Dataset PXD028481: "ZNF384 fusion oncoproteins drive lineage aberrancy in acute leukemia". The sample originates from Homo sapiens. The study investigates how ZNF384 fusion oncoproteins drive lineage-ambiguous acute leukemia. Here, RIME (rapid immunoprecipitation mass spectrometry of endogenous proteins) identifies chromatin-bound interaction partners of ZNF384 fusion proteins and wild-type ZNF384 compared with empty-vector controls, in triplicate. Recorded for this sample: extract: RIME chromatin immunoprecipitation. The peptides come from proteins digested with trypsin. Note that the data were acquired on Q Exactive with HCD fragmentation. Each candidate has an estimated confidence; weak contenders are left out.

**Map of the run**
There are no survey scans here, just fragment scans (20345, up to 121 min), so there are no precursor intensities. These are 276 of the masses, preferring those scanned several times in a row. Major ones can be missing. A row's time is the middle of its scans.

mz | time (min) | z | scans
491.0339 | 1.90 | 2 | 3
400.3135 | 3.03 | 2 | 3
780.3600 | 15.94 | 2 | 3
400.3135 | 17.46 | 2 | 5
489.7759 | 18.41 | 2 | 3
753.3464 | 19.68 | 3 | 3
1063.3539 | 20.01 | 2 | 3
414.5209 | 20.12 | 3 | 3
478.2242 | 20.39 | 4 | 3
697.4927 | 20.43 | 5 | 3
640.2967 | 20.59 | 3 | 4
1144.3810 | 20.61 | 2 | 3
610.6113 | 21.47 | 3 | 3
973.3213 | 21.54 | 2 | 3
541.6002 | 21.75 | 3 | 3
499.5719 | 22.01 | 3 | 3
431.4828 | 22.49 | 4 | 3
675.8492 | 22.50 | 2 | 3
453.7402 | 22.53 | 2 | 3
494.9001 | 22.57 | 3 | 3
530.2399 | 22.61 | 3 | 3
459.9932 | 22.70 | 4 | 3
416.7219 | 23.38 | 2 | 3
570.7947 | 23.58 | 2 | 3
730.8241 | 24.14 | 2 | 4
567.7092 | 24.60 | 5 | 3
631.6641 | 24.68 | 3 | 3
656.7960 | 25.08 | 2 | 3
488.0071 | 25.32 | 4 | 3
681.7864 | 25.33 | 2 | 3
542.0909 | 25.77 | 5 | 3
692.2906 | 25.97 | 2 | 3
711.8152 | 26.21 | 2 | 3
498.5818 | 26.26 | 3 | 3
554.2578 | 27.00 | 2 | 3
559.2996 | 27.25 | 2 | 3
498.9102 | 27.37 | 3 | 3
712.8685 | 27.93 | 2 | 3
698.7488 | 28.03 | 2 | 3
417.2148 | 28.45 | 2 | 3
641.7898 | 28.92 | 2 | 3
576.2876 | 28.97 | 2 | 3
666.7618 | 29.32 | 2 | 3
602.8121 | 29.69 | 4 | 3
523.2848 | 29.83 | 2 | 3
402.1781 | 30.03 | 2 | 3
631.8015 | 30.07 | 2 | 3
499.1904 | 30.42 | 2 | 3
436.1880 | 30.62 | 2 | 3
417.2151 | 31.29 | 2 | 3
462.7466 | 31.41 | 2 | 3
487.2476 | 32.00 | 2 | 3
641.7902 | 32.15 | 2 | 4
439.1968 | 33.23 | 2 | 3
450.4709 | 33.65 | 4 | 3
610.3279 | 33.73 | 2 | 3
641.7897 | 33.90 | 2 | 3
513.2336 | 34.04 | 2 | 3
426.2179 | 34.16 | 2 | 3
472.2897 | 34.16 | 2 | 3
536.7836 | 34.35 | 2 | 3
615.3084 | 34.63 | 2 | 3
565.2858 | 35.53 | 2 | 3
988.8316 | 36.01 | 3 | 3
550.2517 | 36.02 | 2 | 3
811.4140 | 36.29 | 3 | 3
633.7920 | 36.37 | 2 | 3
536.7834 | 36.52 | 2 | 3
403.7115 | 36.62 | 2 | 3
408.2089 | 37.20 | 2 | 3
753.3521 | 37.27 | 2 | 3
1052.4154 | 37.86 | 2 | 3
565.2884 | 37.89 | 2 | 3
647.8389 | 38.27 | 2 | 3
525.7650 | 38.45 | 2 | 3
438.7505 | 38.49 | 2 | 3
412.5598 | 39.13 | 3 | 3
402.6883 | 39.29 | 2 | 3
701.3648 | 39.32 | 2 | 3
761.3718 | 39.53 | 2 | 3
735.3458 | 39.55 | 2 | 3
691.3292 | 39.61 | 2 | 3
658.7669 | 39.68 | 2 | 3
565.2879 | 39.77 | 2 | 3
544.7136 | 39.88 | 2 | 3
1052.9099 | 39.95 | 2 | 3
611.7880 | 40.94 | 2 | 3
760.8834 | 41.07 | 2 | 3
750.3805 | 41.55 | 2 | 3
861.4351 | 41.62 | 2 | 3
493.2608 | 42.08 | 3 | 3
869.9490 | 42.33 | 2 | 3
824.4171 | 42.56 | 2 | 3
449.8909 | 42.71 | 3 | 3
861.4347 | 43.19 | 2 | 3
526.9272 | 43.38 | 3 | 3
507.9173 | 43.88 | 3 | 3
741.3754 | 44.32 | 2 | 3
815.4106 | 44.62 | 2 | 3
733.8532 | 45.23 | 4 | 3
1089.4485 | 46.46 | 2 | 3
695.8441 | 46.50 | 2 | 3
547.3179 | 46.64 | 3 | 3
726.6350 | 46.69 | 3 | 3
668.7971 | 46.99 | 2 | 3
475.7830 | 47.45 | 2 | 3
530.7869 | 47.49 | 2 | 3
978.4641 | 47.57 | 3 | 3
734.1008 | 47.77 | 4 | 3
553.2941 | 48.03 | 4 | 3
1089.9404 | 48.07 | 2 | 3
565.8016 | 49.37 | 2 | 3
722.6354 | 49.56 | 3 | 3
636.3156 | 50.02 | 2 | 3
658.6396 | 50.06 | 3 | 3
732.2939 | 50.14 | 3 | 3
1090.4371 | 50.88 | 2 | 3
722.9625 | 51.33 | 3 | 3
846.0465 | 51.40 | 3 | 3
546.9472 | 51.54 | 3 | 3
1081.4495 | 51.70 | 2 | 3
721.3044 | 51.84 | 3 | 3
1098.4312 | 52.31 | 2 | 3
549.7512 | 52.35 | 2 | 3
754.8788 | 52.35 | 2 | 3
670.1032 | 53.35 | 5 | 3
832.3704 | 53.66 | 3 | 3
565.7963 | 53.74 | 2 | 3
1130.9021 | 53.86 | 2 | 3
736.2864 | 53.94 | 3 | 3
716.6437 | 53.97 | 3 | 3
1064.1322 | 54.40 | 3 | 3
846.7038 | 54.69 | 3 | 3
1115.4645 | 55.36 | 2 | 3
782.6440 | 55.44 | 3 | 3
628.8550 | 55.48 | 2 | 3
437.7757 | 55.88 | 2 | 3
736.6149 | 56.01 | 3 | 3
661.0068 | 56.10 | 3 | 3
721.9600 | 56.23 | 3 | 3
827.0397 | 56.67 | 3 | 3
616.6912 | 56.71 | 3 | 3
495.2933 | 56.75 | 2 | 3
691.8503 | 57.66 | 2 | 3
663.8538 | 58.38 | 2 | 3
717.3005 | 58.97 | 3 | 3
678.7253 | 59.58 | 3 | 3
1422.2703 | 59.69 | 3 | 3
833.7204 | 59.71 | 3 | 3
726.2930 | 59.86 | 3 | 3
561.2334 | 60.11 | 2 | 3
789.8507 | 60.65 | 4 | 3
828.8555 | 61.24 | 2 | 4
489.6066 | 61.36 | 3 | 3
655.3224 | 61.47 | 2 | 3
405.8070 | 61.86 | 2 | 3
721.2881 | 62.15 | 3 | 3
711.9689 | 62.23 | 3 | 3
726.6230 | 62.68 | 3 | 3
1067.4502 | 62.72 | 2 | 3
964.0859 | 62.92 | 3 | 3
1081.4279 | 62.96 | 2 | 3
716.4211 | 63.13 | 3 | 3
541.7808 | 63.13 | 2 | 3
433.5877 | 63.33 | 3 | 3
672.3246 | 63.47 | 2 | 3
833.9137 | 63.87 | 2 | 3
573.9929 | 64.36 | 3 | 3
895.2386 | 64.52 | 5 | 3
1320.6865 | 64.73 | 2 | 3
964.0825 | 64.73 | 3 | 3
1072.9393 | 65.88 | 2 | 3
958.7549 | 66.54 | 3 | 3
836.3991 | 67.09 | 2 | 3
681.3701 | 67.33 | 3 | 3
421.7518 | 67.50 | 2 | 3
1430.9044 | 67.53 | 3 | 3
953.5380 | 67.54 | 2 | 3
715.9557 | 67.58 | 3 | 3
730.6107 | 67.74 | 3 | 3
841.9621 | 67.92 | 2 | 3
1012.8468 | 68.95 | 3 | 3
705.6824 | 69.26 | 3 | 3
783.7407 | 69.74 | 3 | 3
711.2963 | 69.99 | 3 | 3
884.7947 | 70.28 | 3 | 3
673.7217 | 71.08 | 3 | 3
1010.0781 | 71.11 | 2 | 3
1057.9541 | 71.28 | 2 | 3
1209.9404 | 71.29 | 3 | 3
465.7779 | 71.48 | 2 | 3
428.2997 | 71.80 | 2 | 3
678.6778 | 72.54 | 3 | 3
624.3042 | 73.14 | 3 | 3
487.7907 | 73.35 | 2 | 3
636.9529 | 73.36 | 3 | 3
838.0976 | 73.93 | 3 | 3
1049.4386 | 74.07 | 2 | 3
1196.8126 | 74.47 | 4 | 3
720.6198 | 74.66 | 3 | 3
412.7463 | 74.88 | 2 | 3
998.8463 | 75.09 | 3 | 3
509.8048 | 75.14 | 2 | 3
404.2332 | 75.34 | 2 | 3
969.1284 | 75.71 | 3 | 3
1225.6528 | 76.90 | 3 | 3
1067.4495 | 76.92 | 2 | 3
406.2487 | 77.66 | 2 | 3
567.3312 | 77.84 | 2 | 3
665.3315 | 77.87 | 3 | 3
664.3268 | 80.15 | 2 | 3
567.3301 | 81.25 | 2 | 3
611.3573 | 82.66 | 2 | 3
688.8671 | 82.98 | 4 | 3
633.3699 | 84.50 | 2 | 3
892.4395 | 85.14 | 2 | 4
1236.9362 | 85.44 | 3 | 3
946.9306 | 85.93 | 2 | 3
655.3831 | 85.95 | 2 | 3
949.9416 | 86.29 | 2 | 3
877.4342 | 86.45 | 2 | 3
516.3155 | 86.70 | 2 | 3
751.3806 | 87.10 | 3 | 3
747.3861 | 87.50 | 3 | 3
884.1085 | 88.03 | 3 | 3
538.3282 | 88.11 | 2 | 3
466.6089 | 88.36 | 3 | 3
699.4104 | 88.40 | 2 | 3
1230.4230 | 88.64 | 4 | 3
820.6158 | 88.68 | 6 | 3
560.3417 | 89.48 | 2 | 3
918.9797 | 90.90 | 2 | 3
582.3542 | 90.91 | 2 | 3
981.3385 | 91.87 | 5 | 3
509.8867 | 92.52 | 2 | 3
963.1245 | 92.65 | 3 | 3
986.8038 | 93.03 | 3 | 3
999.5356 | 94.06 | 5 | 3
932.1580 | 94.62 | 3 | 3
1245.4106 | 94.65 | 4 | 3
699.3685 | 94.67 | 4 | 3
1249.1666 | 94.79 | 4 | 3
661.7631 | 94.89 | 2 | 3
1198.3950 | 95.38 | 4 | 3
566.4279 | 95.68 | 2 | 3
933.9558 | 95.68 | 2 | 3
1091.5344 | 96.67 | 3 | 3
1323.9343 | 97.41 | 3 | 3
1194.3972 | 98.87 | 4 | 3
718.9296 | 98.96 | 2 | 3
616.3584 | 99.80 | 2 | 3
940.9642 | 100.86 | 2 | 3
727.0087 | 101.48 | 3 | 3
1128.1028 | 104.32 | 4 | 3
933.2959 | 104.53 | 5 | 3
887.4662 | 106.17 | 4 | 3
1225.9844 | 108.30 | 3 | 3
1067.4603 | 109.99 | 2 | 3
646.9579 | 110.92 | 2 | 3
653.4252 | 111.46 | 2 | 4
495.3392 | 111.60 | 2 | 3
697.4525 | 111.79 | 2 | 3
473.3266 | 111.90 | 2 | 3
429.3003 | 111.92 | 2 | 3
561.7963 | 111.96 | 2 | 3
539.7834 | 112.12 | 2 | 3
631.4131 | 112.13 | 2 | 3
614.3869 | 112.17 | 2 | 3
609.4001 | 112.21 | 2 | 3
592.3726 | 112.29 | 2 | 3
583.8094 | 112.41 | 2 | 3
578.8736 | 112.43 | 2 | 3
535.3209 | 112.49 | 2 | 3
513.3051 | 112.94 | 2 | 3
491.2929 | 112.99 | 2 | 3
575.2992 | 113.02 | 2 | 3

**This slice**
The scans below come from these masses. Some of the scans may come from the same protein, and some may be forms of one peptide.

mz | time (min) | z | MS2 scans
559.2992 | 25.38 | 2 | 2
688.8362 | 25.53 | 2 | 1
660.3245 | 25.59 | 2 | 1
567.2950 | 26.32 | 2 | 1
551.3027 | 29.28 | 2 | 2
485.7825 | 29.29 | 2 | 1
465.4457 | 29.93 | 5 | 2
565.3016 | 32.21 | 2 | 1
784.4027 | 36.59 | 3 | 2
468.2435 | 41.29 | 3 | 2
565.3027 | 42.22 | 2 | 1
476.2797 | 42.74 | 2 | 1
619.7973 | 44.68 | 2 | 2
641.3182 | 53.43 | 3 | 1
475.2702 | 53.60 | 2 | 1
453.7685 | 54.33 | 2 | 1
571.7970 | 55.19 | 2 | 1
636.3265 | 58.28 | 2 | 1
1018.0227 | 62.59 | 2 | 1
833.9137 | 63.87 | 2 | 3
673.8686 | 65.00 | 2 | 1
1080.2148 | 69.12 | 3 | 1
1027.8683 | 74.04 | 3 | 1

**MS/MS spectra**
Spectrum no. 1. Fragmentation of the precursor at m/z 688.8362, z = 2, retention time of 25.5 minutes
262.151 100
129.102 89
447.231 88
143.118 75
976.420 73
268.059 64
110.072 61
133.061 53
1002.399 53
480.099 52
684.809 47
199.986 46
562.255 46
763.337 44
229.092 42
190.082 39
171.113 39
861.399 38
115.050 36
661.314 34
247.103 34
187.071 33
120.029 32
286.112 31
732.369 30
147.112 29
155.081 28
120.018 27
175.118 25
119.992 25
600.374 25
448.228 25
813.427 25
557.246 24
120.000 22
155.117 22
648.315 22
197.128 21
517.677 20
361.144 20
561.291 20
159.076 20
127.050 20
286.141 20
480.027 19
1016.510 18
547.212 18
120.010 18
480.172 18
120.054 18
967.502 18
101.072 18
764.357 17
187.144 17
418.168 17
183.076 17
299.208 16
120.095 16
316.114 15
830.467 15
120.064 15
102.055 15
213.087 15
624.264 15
Best hit: KVASTLTEEGGGGGGG
Assignment confidence: 90%
Protein: Zinc finger protein 384 (ZNF384, Q8TF68)
Peak identities: 102.055 -> Imm-E, 115.050 -> y2-H2O, 133.061 -> y2, 190.082 -> y3, 229.092 -> y4-H2O, 247.103 -> y4, 299.208 -> b3, 361.144 -> y6, 418.168 -> y7, 547.212 -> y8, 600.374 -> b6, 813.427 -> b8-NH3, 830.467 -> b8, 1016.510 -> b10

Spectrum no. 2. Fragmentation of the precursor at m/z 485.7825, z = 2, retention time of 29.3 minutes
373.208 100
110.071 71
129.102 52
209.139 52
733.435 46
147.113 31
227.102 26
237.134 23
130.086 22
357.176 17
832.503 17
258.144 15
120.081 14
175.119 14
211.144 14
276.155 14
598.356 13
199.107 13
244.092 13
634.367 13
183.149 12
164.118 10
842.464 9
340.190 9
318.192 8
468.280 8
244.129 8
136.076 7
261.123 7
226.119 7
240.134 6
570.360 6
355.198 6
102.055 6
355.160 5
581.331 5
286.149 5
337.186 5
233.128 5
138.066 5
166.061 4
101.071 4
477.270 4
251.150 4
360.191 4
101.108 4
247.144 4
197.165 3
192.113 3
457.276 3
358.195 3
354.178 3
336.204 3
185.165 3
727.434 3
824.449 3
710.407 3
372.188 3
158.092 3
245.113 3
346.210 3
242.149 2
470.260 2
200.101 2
Best hit: KDQLLPEK
Assignment confidence: 99%
Protein: Zinc finger protein 384 (ZNF384, Q8TF68)
Peak identities: 101.071 -> Imm-Q, 101.108 -> a1, 102.055 -> Imm-E, 129.102 -> y1-H2O, 130.086 -> y1-NH3, 147.113 -> y1, 226.119 -> b2-H2O, 227.102 -> b2-NH3, 244.129 -> b2, 258.144 -> y2-H2O, 276.155 -> y2, 354.178 -> b3-H2O, 355.160 -> b3-NH3, 355.198 -> y3-H2O, 357.176 -> DQL internal, 372.188 -> b3, 373.208 -> y3, 468.280 -> y4-H2O, 470.260 -> DQLL internal, 477.270 -> prec-NH3^2, 570.360 -> a5, 581.331 -> b5-NH3, 598.356 -> b5, 710.407 -> y6-NH3, 727.434 -> y6, 824.449 -> b7, 842.464 -> y7

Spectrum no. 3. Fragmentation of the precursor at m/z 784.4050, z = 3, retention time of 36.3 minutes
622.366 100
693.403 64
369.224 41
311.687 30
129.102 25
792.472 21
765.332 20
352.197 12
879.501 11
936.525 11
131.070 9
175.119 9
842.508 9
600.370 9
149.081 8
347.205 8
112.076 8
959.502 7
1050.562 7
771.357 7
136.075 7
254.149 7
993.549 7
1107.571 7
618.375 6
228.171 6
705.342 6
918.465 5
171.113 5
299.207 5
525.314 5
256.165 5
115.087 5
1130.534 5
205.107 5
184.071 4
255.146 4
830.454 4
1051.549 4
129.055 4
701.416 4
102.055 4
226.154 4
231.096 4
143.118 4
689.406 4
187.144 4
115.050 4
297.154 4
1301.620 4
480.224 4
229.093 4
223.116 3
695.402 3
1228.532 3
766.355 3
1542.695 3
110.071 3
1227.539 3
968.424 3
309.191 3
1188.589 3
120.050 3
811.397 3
Compared with scan 1, the neutral mass is about 974.54 Da heavier. Shared peaks include that scan's b3, b6 and b8.
Best hit: KVASTLTEEGGGGGGGGGSVAPK(fo)PPR
Assignment confidence: 90%
Protein: Zinc finger protein 384 (ZNF384, Q8TF68)
Peak identities: 102.055 -> Imm-E, 115.050 -> GG internal, 143.118 -> VA-CO internal, 171.113 -> VA internal, 175.119 -> y1, 226.154 -> PK(fo)-CO internal, 228.171 -> b2, 229.093 -> GGGG internal, 231.096 -> TE internal, 254.149 -> PK(fo) internal, 255.146 -> y2-NH3, 299.207 -> b3, 311.687 -> y5^2, 347.205 -> y6^2, 352.197 -> y3-NH3, 369.224 -> y3, 525.314 -> y4, 600.370 -> b6, 622.366 -> y5, 693.403 -> y6, 701.416 -> b7, 771.357 -> b19-H2O^2, 792.472 -> y7, 830.454 -> b8, 879.501 -> y8, 936.525 -> y9, 959.502 -> b9, 993.549 -> y10, 1050.562 -> y11, 1301.620 -> b15, 1542.695 -> b19-NH3

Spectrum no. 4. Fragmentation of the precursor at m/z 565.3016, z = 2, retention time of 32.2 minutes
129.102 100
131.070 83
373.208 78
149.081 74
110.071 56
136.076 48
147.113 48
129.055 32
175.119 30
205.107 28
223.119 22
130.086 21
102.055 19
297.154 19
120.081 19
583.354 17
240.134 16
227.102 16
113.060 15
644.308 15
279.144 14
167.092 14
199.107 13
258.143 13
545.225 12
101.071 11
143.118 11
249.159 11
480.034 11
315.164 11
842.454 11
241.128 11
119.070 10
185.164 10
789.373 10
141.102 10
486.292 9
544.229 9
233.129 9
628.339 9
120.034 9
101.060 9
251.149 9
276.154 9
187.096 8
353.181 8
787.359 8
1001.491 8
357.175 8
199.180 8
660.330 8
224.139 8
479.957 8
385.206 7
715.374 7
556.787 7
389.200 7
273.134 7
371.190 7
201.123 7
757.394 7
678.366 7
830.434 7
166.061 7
Compared with scan 2, this peptide measures about 159.04 Da heavier. Shared peaks include that scan's y1, y2, y3 and y7. Moved by the same mass: that scan's b5 to 757.394 (b6 here).
Best hit: (fo)-MKDQLLPEK
Assignment confidence: 85%
Protein: Zinc finger protein 384 (ZNF384, Q8TF68)
Peak identities: 101.071 -> Imm-Q, 102.055 -> Imm-E, 129.102 -> y1-H2O, 130.086 -> y1-NH3, 147.113 -> y1, 258.143 -> y2-H2O, 276.154 -> y2, 373.208 -> y3, 486.292 -> y4, 556.787 -> prec-NH3^2, 644.308 -> b5, 757.394 -> b6, 842.454 -> y7

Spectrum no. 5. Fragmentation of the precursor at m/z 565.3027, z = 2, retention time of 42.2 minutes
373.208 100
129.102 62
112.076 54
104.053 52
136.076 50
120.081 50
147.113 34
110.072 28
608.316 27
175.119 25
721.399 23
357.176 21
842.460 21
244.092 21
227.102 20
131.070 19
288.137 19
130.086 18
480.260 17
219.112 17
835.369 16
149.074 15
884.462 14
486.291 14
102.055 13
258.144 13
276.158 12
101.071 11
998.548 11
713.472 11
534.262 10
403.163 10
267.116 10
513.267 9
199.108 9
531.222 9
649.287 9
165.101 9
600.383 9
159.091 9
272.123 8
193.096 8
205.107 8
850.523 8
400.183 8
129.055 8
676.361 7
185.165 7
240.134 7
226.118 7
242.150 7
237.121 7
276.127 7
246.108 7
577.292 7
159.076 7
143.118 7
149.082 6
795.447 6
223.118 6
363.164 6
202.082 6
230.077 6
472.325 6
Best hit: MK(fo)DQLLPEK
Assignment confidence: 45%
Other contenders: (fo)-MKDQLLPEK [45%]
These differ only in where the modification sits.
Protein: Zinc finger protein 384 (ZNF384, Q8TF68)
Peak identities (first sequence): 101.071 -> Imm-Q, 102.055 -> Imm-E, 104.053 -> Imm-M, 129.102 -> y1-H2O, 130.086 -> y1-NH3, 147.113 -> y1, 258.144 -> y2-H2O, 276.158 -> y2, 288.137 -> b2, 357.176 -> DQL internal, 373.208 -> y3, 400.183 -> K(fo)DQ internal, 403.163 -> b3, 486.291 -> y4, 513.267 -> K(fo)DQL internal, 531.222 -> b4, 842.460 -> y7, 998.548 -> y8

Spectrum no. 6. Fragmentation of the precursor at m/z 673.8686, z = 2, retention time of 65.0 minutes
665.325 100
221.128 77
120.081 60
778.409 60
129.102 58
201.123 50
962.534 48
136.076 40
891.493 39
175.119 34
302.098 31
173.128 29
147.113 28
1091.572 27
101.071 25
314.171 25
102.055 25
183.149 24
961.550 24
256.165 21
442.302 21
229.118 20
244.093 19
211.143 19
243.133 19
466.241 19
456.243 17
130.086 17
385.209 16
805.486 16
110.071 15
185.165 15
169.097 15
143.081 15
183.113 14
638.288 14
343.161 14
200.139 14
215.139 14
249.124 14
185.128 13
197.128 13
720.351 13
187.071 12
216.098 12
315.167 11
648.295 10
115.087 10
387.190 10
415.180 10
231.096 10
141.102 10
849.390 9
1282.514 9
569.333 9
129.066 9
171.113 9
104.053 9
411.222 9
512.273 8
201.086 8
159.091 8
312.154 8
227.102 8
Best hit: AALEALLPYTER
Assignment confidence: 99%
Protein: Transducin beta-like protein 3 (TBL3, Q12788)
Peak identities: 102.055 -> Imm-E, 115.087 -> a2, 136.076 -> Imm-Y, 143.081 -> b2, 175.119 -> y1, 256.165 -> b3, 314.171 -> ALE internal, 385.209 -> b4, 456.243 -> b5, 569.333 -> b6, 648.295 -> y5-NH3, 665.325 -> y5, 778.409 -> y6, 891.493 -> y7, 962.534 -> y8, 1091.572 -> y9

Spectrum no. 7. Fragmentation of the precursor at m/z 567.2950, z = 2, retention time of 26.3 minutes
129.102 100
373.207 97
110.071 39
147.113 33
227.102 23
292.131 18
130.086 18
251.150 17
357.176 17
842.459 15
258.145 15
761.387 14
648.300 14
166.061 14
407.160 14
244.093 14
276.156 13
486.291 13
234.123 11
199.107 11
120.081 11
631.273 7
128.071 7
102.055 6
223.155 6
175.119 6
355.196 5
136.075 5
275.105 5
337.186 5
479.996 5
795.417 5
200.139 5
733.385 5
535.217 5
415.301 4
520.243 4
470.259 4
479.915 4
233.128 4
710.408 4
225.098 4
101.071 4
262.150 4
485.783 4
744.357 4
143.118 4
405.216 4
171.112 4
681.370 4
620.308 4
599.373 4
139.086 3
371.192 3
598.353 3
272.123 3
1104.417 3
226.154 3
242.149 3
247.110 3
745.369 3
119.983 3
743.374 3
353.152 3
Against scan 4, the neutral mass is about 3.99 Da heavier. The peaks in common include that scan's y1, y2, y3, y4 and y7. Moved by the same mass: that scan's b5 to 648.300, b6 to 761.387.
Best hit: M(diox)KDQLLPEK
Assignment confidence: 90%
Protein: Zinc finger protein 384 (ZNF384, Q8TF68)
Peak identities: 101.071 -> Imm-Q, 102.055 -> Imm-E, 129.102 -> y1-H2O, 130.086 -> y1-NH3, 147.113 -> y1, 199.107 -> PE-CO internal, 227.102 -> PE internal, 242.149 -> QL internal, 244.093 -> DQ internal, 258.145 -> y2-H2O, 275.105 -> b2-NH3, 276.156 -> y2, 292.131 -> b2, 355.196 -> y3-H2O, 357.176 -> DQL internal, 373.207 -> y3, 407.160 -> b3, 470.259 -> DQLL internal, 485.783 -> y8^2, 486.291 -> y4, 535.217 -> b4, 599.373 -> y5, 620.308 -> a5, 631.273 -> b5-NH3, 648.300 -> b5, 710.408 -> y6-NH3, 733.385 -> a6, 743.374 -> b6-H2O, 744.357 -> b6-NH3, 761.387 -> b6, 842.459 -> y7

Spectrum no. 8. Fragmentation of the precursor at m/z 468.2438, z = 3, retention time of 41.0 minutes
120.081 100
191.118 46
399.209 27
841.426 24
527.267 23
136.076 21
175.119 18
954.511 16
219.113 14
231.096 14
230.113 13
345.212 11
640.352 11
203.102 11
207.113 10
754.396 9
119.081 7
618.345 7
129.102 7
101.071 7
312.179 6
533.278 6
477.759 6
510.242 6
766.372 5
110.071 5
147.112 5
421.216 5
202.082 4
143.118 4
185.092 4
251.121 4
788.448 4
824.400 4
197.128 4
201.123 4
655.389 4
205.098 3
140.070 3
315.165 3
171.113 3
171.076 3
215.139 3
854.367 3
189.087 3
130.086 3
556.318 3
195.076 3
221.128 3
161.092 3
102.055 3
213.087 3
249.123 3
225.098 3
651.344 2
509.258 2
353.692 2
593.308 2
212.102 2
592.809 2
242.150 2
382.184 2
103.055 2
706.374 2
Best hit: AFTQLSNLQSHR via the M+1 peak
Assignment confidence: 90%
Protein: Zinc finger protein 384 (ZNF384, Q8TF68)
Peak identities: 101.071 -> Imm-Q, 110.071 -> Imm-H, 120.081 -> Imm-F, 175.119 -> y1, 191.118 -> a2, 201.123 -> LS internal, 202.082 -> SN internal, 212.102 -> TQ-H2O internal, 219.113 -> b2, 221.128 -> FT-CO internal, 225.098 -> SH internal, 230.113 -> TQ internal, 242.150 -> QL internal, 249.123 -> FT internal, 312.179 -> y2, 315.165 -> LSN internal, 382.184 -> y3-NH3, 399.209 -> y3, 421.216 -> y7^2, 477.759 -> y8^2, 509.258 -> y4-H2O, 510.242 -> y4-NH3, 527.267 -> y4, 533.278 -> y9-NH3^2, 640.352 -> y5, 754.396 -> y6, 824.400 -> y7-NH3, 841.426 -> y7, 954.511 -> y8

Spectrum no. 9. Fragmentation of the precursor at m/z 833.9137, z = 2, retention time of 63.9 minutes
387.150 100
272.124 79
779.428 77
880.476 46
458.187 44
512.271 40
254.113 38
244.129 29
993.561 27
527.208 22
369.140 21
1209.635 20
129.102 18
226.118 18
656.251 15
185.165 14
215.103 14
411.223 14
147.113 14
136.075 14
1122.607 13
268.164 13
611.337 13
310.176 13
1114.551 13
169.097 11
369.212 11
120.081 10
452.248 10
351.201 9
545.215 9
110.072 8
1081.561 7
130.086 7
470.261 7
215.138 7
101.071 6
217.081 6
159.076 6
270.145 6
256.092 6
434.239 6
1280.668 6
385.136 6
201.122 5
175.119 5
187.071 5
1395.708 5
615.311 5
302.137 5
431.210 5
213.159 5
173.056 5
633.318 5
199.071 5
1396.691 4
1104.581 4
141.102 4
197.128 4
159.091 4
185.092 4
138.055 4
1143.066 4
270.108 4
Best hit: LDDGGSEIINYTLEK
Assignment confidence: 90%
Protein: Titin (TTN, Q8WZ42)
Peak identities: 129.102 -> y1-H2O, 130.086 -> y1-NH3, 136.075 -> Imm-Y, 147.113 -> y1, 201.122 -> a2, 458.187 -> b5, 470.261 -> EIIN internal, 527.208 -> b6-H2O, 545.215 -> b6, 656.251 -> b7-H2O, 880.476 -> y7, 993.561 -> y8, 1122.607 -> y9, 1209.635 -> y10

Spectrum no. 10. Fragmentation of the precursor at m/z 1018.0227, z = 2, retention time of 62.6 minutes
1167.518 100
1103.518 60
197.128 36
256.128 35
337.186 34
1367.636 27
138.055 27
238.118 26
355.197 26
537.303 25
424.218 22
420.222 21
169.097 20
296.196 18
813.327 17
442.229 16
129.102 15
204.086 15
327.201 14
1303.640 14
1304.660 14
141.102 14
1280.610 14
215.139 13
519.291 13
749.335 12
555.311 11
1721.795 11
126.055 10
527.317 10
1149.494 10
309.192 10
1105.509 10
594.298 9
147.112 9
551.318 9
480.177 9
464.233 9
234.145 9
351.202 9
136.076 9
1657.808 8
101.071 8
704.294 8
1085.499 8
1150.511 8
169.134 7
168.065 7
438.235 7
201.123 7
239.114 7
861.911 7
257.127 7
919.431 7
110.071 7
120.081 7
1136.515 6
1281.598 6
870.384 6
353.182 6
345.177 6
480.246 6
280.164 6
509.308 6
Best hit: LTVPASVSLPSGISM(ox)DTESK
Assignment confidence: 90%
Protein: Zinc finger protein 384 (ZNF384, Q8TF68)
Peak identities: 129.102 -> y1-H2O, 147.112 -> y1, 197.128 -> b2-H2O, 215.139 -> b2, 234.145 -> y2, 238.118 -> PAS-H2O internal, 256.128 -> PAS internal, 296.196 -> b3-H2O, 345.177 -> y3-H2O, 355.197 -> VPAS internal, 442.229 -> PASVS internal, 464.233 -> y4, 551.318 -> b6-H2O, 555.311 -> PASVSL internal, 749.335 -> y7-CH4SO, 813.327 -> y7, 919.431 -> y9-CH4SO, 1103.518 -> y11-CH4SO, 1167.518 -> y11, 1280.610 -> y12, 1303.640 -> y13-CH4SO, 1367.636 -> y13

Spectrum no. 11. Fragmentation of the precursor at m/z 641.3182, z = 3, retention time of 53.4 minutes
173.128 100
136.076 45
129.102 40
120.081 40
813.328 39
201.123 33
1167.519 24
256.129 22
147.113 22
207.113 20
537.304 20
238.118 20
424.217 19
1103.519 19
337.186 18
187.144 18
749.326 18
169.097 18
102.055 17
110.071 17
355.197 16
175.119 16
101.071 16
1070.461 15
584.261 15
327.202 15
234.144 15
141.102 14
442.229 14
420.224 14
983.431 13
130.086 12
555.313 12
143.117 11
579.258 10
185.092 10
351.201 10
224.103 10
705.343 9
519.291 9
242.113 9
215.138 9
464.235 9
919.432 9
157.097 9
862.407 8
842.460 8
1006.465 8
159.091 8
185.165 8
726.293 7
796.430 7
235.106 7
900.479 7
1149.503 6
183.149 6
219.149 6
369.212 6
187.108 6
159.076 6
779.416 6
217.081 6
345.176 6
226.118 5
Relative to scan 10, the neutral mass is about 113.10 Da lighter. Shared peaks include scan 10's y1, y2, y4, y7 and y11.
Best hit: TVPASVSLPSGISM(ox)DTESK
Assignment confidence: 99%
Protein: Zinc finger protein 384 (ZNF384, Q8TF68)
Peak identities: 102.055 -> Imm-E, 129.102 -> y1-H2O, 130.086 -> y1-NH3, 147.113 -> y1, 173.128 -> a2, 201.123 -> b2, 224.103 -> PSG-H2O internal, 234.144 -> y2, 238.118 -> PAS-H2O internal, 242.113 -> PSG internal, 256.129 -> PAS internal, 345.176 -> y3-H2O, 351.201 -> b4-H2O, 355.197 -> VPAS internal, 369.212 -> b4, 442.229 -> PASVS internal, 464.235 -> y4, 537.304 -> b6-H2O, 555.313 -> b6, 579.258 -> y5, 584.261 -> y11^2, 726.293 -> y6, 749.326 -> y7-CH4SO, 813.328 -> y7, 862.407 -> y8-CH4SO, 919.432 -> y9-CH4SO, 983.431 -> y9, 1006.465 -> y10-CH4SO, 1070.461 -> y10, 1103.519 -> y11-CH4SO, 1149.503 -> y11-H2O, 1167.519 -> y11

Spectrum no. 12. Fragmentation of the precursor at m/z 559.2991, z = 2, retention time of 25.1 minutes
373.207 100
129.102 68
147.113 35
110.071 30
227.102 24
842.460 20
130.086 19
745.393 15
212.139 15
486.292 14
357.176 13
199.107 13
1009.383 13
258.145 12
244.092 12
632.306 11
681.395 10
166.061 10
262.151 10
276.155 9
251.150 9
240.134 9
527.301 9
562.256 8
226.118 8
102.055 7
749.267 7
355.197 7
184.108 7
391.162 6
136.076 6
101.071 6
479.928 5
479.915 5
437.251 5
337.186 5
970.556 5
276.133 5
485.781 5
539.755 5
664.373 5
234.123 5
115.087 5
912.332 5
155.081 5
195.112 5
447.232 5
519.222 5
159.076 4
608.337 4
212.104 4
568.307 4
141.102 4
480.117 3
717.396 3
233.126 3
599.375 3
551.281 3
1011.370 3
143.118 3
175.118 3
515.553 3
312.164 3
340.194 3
Relative to scan 4, the neutral mass is about 12.01 Da lighter. Recurring here: that scan's y1, y2, y3 and y4. Shifted by that mass: that scan's b5 to 632.306, b6 to 745.393.
Best hit: M(ox)KDQLLPEK
Assignment confidence: 99%
Protein: Zinc finger protein 384 (ZNF384, Q8TF68)
Peak identities: 101.071 -> Imm-Q, 102.055 -> Imm-E, 129.102 -> y1-H2O, 130.086 -> y1-NH3, 147.113 -> y1, 199.107 -> PE-CO internal, 212.139 -> b2-CH4SO, 227.102 -> PE internal, 244.092 -> DQ internal, 258.145 -> y2-H2O, 276.155 -> y2, 355.197 -> y3-H2O, 357.176 -> DQL internal, 373.207 -> y3, 391.162 -> b3, 485.781 -> y8^2, 486.292 -> y4, 519.222 -> b4, 527.301 -> prec-CH4SO^2, 568.307 -> b5-CH4SO, 599.375 -> y5, 632.306 -> b5, 681.395 -> b6-CH4SO, 717.396 -> a6, 745.393 -> b6, 970.556 -> y8

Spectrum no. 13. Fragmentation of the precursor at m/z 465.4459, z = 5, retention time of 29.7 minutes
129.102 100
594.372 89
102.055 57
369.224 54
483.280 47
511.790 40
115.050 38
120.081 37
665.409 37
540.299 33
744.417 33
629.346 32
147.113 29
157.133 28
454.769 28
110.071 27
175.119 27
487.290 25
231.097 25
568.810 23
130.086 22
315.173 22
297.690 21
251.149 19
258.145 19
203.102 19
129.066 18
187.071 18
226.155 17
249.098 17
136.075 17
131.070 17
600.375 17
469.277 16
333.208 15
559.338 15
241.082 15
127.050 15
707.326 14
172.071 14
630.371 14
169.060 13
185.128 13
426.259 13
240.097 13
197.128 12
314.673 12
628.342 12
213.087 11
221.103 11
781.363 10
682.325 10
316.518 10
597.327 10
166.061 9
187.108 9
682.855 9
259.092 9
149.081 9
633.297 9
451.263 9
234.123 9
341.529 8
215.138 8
Relative to scan 3, the neutral mass is about 28.00 Da lighter. The peaks in common include that scan's b6, y1 and y3. Moved by the same mass, divided by the ion's charge: scan 3's y5 to 594.372, y5^2 to 297.690, y6 to 665.409, y6^2 to 333.208.
Best hit: KVASTLTEEGGGGGGGGGSVAPKPPR
Assignment confidence: 99%
Protein: Zinc finger protein 384 (ZNF384, Q8TF68)
Peak identities: 102.055 -> Imm-E, 172.071 -> GGG internal, 175.119 -> y1, 258.145 -> VAS internal, 297.690 -> y5^2, 333.208 -> y6^2, 341.529 -> y11^3, 369.224 -> y3, 426.259 -> y8^2, 454.769 -> y9^2, 469.277 -> b5-H2O, 483.280 -> y10^2, 487.290 -> b5, 511.790 -> y11^2, 540.299 -> y12^2, 568.810 -> y13^2, 594.372 -> y5, 597.327 -> y14^2, 600.375 -> b6, 665.409 -> y6, 682.855 -> y17^2

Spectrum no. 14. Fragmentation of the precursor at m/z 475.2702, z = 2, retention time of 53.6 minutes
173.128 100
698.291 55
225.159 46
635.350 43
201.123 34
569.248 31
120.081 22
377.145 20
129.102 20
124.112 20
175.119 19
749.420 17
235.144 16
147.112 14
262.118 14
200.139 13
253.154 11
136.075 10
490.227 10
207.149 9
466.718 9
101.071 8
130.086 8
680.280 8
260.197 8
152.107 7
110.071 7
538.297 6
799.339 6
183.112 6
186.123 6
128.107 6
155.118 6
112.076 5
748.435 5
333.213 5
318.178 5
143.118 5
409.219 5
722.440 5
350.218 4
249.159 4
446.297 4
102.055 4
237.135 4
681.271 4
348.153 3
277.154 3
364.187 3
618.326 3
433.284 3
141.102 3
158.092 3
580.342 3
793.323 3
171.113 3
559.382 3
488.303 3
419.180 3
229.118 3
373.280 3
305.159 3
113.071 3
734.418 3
Best hit: TVNFDIIK
Assignment confidence: 99%
Protein: Origin recognition complex subunit 5 (ORC5, O43913)
Peak identities: 120.081 -> Imm-F, 129.102 -> y1-H2O, 130.086 -> y1-NH3, 147.112 -> y1, 173.128 -> a2, 183.112 -> b2-H2O, 201.123 -> b2, 260.197 -> y2, 373.280 -> y3, 377.145 -> NFD internal, 488.303 -> y4, 490.227 -> NFDI internal, 749.420 -> y6
Probably co-isolated: NLYIISVK, 2+, precursor 475.29. Ions: 333.213 -> y3, 446.297 -> y4, 559.382 -> y5, 722.440 -> y6

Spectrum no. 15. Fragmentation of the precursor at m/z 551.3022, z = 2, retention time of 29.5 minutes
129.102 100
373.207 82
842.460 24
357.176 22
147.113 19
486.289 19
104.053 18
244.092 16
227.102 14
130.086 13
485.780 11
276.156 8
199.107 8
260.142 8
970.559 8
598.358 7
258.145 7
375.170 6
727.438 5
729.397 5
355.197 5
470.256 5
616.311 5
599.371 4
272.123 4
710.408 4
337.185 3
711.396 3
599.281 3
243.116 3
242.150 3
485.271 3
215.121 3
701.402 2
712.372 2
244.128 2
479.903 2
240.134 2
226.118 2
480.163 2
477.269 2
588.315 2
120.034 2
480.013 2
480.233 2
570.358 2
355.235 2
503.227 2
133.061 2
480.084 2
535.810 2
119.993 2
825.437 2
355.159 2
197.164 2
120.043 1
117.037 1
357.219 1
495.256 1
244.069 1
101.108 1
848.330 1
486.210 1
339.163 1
Compared with scan 12, this peptide measures about 15.99 Da lighter. Shared peaks include that scan's y1, y2, y3, y4, y5, y8 and y8^2. Shifted by that mass: scan 12's b3 to 375.170, b4 to 503.227, b5 to 616.311, b6 to 729.397.
Best hit: MKDQLLPEK
Assignment confidence: 99%
Protein: Zinc finger protein 384 (ZNF384, Q8TF68)
Peak identities: 101.108 -> Imm-K, 104.053 -> Imm-M, 129.102 -> y1-H2O, 130.086 -> y1-NH3, 147.113 -> y1, 199.107 -> PE-CO internal, 227.102 -> PE internal, 242.150 -> QL internal, 243.116 -> b2-NH3, 244.092 -> DQ internal, 244.128 -> KD internal, 258.145 -> y2-H2O, 260.142 -> b2, 276.156 -> y2, 355.197 -> y3-H2O, 355.235 -> QLL internal, 357.176 -> DQL internal, 373.207 -> y3, 375.170 -> b3, 477.269 -> y8-NH3^2, 485.271 -> KDQL internal, 485.780 -> y8^2, 486.289 -> y4, 503.227 -> b4, 588.315 -> a5, 599.281 -> b5-NH3, 599.371 -> y5, 616.311 -> b5, 701.402 -> a6, 710.408 -> y6-NH3, 712.372 -> b6-NH3, 727.438 -> y6, 729.397 -> b6, 825.437 -> y7-NH3, 842.460 -> y7, 970.559 -> y8

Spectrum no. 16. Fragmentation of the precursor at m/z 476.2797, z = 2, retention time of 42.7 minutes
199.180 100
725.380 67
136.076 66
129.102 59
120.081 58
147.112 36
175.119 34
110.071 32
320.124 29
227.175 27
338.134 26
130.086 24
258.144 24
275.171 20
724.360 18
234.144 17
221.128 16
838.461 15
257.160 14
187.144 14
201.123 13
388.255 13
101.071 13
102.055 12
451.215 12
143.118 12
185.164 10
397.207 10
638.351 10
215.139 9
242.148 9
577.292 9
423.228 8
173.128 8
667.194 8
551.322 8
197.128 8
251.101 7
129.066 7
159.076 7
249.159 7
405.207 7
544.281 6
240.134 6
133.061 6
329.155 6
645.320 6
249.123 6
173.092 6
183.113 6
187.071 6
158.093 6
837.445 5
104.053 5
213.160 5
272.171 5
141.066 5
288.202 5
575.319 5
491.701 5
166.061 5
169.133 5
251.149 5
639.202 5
Best hit: LLSSYLQK
Assignment confidence: 99%
Protein: Thymidylate kinase (DTYMK, P23919)
Peak identities: 101.071 -> Imm-Q, 129.102 -> y1-H2O, 130.086 -> y1-NH3, 136.076 -> Imm-Y, 147.112 -> y1, 199.180 -> a2, 227.175 -> b2, 257.160 -> y2-H2O, 258.144 -> y2-NH3, 275.171 -> y2, 320.124 -> SSY-H2O internal, 338.134 -> SSY internal, 388.255 -> y3, 451.215 -> LSSY internal, 551.322 -> y4, 638.351 -> y5, 725.380 -> y6, 838.461 -> y7

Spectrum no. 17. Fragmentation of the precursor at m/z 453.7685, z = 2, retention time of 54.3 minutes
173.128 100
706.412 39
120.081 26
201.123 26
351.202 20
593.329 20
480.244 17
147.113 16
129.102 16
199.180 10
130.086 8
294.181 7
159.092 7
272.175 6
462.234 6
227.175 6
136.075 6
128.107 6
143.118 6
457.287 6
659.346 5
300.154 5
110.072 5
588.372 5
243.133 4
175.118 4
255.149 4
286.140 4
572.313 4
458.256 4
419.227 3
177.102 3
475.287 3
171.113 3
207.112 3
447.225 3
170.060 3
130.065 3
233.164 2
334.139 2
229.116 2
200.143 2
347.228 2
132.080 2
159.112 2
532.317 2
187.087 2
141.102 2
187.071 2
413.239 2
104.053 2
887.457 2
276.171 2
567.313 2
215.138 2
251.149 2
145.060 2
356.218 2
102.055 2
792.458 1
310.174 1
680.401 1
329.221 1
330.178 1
Best hit: SIILEGFK
Assignment confidence: 99%
Protein: Structural maintenance of chromosomes protein 2 (SMC2, O95347)
Peak identities: 102.055 -> Imm-E, 120.081 -> Imm-F, 129.102 -> y1-H2O, 130.086 -> y1-NH3, 147.113 -> y1, 173.128 -> a2, 187.071 -> EG internal, 199.180 -> II-CO internal, 201.123 -> b2, 215.138 -> LE-CO internal, 227.175 -> II internal, 243.133 -> LE internal, 276.171 -> y2-H2O, 294.181 -> y2, 300.154 -> LEG internal, 334.139 -> EGF internal, 351.202 -> y3, 356.218 -> ILE internal, 413.239 -> ILEG internal, 447.225 -> LEGF internal, 462.234 -> y4-H2O, 480.244 -> y4, 593.329 -> y5, 706.412 -> y6

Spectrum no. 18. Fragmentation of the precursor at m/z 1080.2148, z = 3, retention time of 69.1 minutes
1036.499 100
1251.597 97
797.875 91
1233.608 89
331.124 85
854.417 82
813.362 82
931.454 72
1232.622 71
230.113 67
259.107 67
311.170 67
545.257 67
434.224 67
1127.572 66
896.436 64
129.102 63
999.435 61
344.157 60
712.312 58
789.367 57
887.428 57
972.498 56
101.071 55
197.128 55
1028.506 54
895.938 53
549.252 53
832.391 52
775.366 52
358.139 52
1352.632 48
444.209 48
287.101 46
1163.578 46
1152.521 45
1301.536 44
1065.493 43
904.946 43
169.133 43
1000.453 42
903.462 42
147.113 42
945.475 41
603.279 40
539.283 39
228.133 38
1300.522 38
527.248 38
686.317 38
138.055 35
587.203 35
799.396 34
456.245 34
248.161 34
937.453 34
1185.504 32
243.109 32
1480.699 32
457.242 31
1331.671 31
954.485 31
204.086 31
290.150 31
Best hit: SDQLTPHSQASVTQNITVVPVPSTGLM(ox)TAGVS
Assignment confidence: 80%
Other contenders: SDQLTPHSQASVTQNITVVPVP(ox)STGLMTAGVS [10%]
These differ only in where the modification sits.
Protein: Zinc finger protein 384 (ZNF384, Q8TF68)
Peak identities (first sequence): 101.071 -> Imm-Q, 228.133 -> AGV internal, 230.113 -> TAG internal, 331.124 -> b3, 344.157 -> TQN internal, 434.224 -> y5, 444.209 -> b4, 456.245 -> PSTGL internal, 457.242 -> TQNI internal, 527.248 -> b5-H2O, 539.283 -> PVPSTG internal, 545.257 -> b5, 603.279 -> PSTGLM(ox) internal, 789.367 -> b15-NH3^2, 797.875 -> b15^2, 854.417 -> b16^2, 895.938 -> b17-H2O^2, 896.436 -> b17-NH3^2, 904.946 -> b17^2, 945.475 -> b18-H2O^2, 954.485 -> b18^2, 972.498 -> y11-CH4SO, 1036.499 -> y11, 1065.493 -> b10, 1152.521 -> b11, 1232.622 -> y13, 1251.597 -> b12, 1331.671 -> y14, 1352.632 -> b13, 1480.699 -> b14

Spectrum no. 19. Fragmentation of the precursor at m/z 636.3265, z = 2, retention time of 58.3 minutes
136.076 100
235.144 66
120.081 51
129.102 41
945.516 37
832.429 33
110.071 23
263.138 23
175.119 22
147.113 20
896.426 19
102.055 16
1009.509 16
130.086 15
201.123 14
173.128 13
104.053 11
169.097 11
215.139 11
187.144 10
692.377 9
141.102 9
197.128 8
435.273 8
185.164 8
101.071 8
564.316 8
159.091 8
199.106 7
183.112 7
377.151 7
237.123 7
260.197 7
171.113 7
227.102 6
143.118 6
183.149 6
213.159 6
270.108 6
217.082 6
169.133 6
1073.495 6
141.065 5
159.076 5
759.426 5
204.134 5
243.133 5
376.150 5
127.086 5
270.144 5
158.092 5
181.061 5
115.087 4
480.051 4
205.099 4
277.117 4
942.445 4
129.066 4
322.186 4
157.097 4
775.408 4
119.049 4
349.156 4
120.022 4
Best hit: YVLGM(ox)QELFR
Assignment confidence: 99%
Protein: THO complex subunit 3 (THOC3, Q96J01)
Peak identities: 101.071 -> Imm-Q, 102.055 -> Imm-E, 104.053 -> Imm-M, 120.081 -> Imm-F, 136.076 -> Imm-Y, 143.118 -> LG-CO internal, 158.092 -> y1-NH3, 171.113 -> LG internal, 175.119 -> y1, 185.164 -> VL-CO internal, 213.159 -> VL internal, 215.139 -> EL-CO internal, 235.144 -> a2, 243.133 -> EL internal, 263.138 -> b2, 322.186 -> y2, 435.273 -> y3, 564.316 -> y4, 692.377 -> y5, 775.408 -> y6-CH4SO, 832.429 -> y7-CH4SO, 896.426 -> y7, 945.516 -> y8-CH4SO, 1009.509 -> y8

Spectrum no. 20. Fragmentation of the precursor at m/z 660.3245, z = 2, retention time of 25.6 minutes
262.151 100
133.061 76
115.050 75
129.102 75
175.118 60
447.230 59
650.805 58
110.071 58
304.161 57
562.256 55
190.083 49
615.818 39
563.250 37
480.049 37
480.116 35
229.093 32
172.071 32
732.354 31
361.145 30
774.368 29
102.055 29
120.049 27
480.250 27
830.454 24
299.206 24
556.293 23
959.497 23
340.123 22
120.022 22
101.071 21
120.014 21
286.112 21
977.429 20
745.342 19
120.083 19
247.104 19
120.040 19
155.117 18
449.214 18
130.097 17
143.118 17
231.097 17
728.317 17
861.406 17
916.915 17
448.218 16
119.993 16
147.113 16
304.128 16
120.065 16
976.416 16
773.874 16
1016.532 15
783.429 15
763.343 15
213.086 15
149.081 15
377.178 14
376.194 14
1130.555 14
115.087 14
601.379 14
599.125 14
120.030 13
Relative to scan 1, this peptide measures about 57.02 Da lighter. The peaks in common include scan 1's b3, b8, b10, y2, y3, y4 and y6.
Best hit: KVASTLTEEGGGGGG
Assignment confidence: 99%
Protein: Zinc finger protein 384 (ZNF384, Q8TF68)
Peak identities: 102.055 -> Imm-E, 115.050 -> y2-H2O, 133.061 -> y2, 172.071 -> y3-H2O, 190.083 -> y3, 229.093 -> y4-H2O, 247.104 -> y4, 299.206 -> b3, 304.128 -> y5, 361.145 -> y6, 480.250 -> b9^2, 830.454 -> b8, 959.497 -> b9, 1016.532 -> b10, 1130.555 -> b12

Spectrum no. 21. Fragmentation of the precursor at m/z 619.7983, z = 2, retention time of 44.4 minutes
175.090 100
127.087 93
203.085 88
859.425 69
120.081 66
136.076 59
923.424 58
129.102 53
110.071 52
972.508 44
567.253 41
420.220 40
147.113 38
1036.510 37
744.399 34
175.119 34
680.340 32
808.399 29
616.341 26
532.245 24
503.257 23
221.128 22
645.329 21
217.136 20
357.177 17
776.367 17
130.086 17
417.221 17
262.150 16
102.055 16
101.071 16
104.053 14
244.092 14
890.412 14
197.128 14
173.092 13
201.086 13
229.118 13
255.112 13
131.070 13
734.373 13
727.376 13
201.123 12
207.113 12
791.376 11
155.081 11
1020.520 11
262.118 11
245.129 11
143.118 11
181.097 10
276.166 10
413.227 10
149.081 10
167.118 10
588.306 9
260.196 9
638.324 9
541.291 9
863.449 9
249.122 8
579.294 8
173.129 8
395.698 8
Best hit: AMLDQLM(ox)GTSR
Assignment confidence: 99%
Protein: Putative RNA-binding protein Luc7-like 2 (LUC7L2, Q9Y383)
Peak identities: 101.071 -> Imm-Q, 104.053 -> Imm-M, 175.090 -> a2, 175.119 -> y1, 203.085 -> b2, 262.150 -> y2, 357.177 -> LDQ internal, 395.698 -> y7-H2O^2, 420.220 -> y4, 503.257 -> y5-CH4SO, 567.253 -> y5, 616.341 -> y6-CH4SO, 680.340 -> y6, 744.399 -> y7-CH4SO, 791.376 -> y7-NH3, 808.399 -> y7, 859.425 -> y8-CH4SO, 923.424 -> y8, 972.508 -> y9-CH4SO, 1036.510 -> y9

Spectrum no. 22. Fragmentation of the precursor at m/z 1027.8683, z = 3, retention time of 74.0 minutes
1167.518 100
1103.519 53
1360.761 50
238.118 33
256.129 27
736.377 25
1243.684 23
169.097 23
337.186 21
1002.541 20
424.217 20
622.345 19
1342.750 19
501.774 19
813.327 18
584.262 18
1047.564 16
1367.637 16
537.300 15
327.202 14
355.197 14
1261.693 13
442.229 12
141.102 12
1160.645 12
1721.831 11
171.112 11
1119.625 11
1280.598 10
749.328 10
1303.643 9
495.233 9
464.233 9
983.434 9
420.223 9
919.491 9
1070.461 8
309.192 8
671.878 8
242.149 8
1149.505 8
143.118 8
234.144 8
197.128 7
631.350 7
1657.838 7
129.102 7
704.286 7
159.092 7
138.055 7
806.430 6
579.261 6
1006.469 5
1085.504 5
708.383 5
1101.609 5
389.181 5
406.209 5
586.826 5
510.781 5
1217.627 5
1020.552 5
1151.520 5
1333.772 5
Relative to scan 10, this peptide measures about 1046.55 Da heavier. Shared peaks include scan 10's y2, y4, y7, y11, y12 and y13. Moved by the same mass: scan 10's b2 to 1261.693 (b12 here).
Best hit: GLAPPHYPTLLTVPASVSLPSGISM(ox)DTESK
Assignment confidence: 99%
Protein: Zinc finger protein 384 (ZNF384, Q8TF68)
Peak identities: 129.102 -> y1-H2O, 141.102 -> AP-CO internal, 143.118 -> a2, 169.097 -> AP internal, 171.112 -> b2, 197.128 -> VP internal, 234.144 -> y2, 238.118 -> PAS-H2O internal, 242.149 -> b3, 256.129 -> PAS internal, 355.197 -> VPAS internal, 442.229 -> PASVS internal, 464.233 -> y4, 495.233 -> PPHY internal, 579.261 -> y5, 584.262 -> y11^2, 622.345 -> b12-H2O^2, 631.350 -> b12^2, 671.878 -> b13-H2O^2, 708.383 -> a7, 736.377 -> b7, 749.328 -> y7-CH4SO, 813.327 -> y7, 983.434 -> y9, 1006.469 -> y10-CH4SO, 1047.564 -> b10, 1070.461 -> y10, 1103.519 -> y11-CH4SO, 1149.505 -> y11-H2O, 1160.645 -> b11, 1167.518 -> y11, 1243.684 -> b12-H2O, 1261.693 -> b12, 1280.598 -> y12, 1303.643 -> y13-CH4SO, 1342.750 -> b13-H2O, 1360.761 -> b13, 1367.637 -> y13, 1721.831 -> y17

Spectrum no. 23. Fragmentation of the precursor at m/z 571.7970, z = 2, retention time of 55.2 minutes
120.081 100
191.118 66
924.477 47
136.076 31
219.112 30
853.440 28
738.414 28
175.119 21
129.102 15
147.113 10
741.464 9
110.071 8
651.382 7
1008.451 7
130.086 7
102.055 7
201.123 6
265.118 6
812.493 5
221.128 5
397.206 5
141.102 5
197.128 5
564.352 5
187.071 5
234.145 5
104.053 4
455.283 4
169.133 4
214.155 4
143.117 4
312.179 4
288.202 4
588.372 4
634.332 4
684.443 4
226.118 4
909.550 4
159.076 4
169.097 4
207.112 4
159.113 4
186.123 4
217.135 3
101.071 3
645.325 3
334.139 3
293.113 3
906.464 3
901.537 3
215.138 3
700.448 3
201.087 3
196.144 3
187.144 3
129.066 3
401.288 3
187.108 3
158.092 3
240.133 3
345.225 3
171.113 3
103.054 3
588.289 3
Best hit: AFADSSYLLR
Assignment confidence: 99%
Protein: Zinc finger protein 768 (ZNF768, Q9H5H4)
Peak identities: 120.081 -> Imm-F, 136.076 -> Imm-Y, 158.092 -> y1-NH3, 159.076 -> AD-CO internal, 175.119 -> y1, 187.071 -> AD internal, 191.118 -> a2, 219.112 -> b2, 288.202 -> y2, 334.139 -> FAD internal, 401.288 -> y3, 564.352 -> y4, 651.382 -> y5, 738.414 -> y6, 853.440 -> y7, 906.464 -> y8-H2O, 924.477 -> y8

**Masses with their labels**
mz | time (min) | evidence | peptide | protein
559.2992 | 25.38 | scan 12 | M(ox)KDQLLPEK | ZNF384
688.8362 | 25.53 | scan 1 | KVASTLTEEGGGGGGG | ZNF384
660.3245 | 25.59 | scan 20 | KVASTLTEEGGGGGG | ZNF384
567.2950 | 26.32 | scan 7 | M(diox)KDQLLPEK | ZNF384
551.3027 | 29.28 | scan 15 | MKDQLLPEK | ZNF384
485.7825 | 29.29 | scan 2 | KDQLLPEK | ZNF384
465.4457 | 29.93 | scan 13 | KVASTLTEEGGGGGGGGGSVAPKPPR | ZNF384
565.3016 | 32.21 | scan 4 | (fo)-MKDQLLPEK | ZNF384
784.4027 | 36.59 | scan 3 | KVASTLTEEGGGGGGGGGSVAPK(fo)PPR | ZNF384
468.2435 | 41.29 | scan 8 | AFTQLSNLQSHR via the M+1 peak | ZNF384
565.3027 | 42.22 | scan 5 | MK(fo)DQLLPEK (site uncertain) | ZNF384
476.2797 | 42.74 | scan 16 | LLSSYLQK | DTYMK
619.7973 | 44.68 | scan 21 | AMLDQLM(ox)GTSR | LUC7L2
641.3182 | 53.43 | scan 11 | TVPASVSLPSGISM(ox)DTESK | ZNF384
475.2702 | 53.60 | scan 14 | TVNFDIIK | ORC5
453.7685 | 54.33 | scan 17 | SIILEGFK | SMC2
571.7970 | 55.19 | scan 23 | AFADSSYLLR | ZNF768
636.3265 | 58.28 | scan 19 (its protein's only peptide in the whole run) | YVLGM(ox)QELFR | THOC3 (rests on one peptide)
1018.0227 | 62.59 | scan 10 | LTVPASVSLPSGISM(ox)DTESK | ZNF384
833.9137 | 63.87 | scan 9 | LDDGGSEIINYTLEK | TTN
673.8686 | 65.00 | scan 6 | AALEALLPYTER | TBL3
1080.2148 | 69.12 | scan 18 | SDQLTPHSQASVTQNITVVPVPSTGLM(ox)TAGVS (site uncertain) | ZNF384
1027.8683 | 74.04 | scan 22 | GLAPPHYPTLLTVPASVSLPSGISM(ox)DTESK | ZNF384

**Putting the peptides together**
- Scans 1, 2, 3, 4, 5, 7, 8, 10, 11, 12, 13, 15, 18, 20 and 22: 10 peptides of Zinc finger protein 384 (ZNF384, Q8TF68). These scans cover residues 32-40, 43-104, 167-192 and 383-394 of its 577 residues.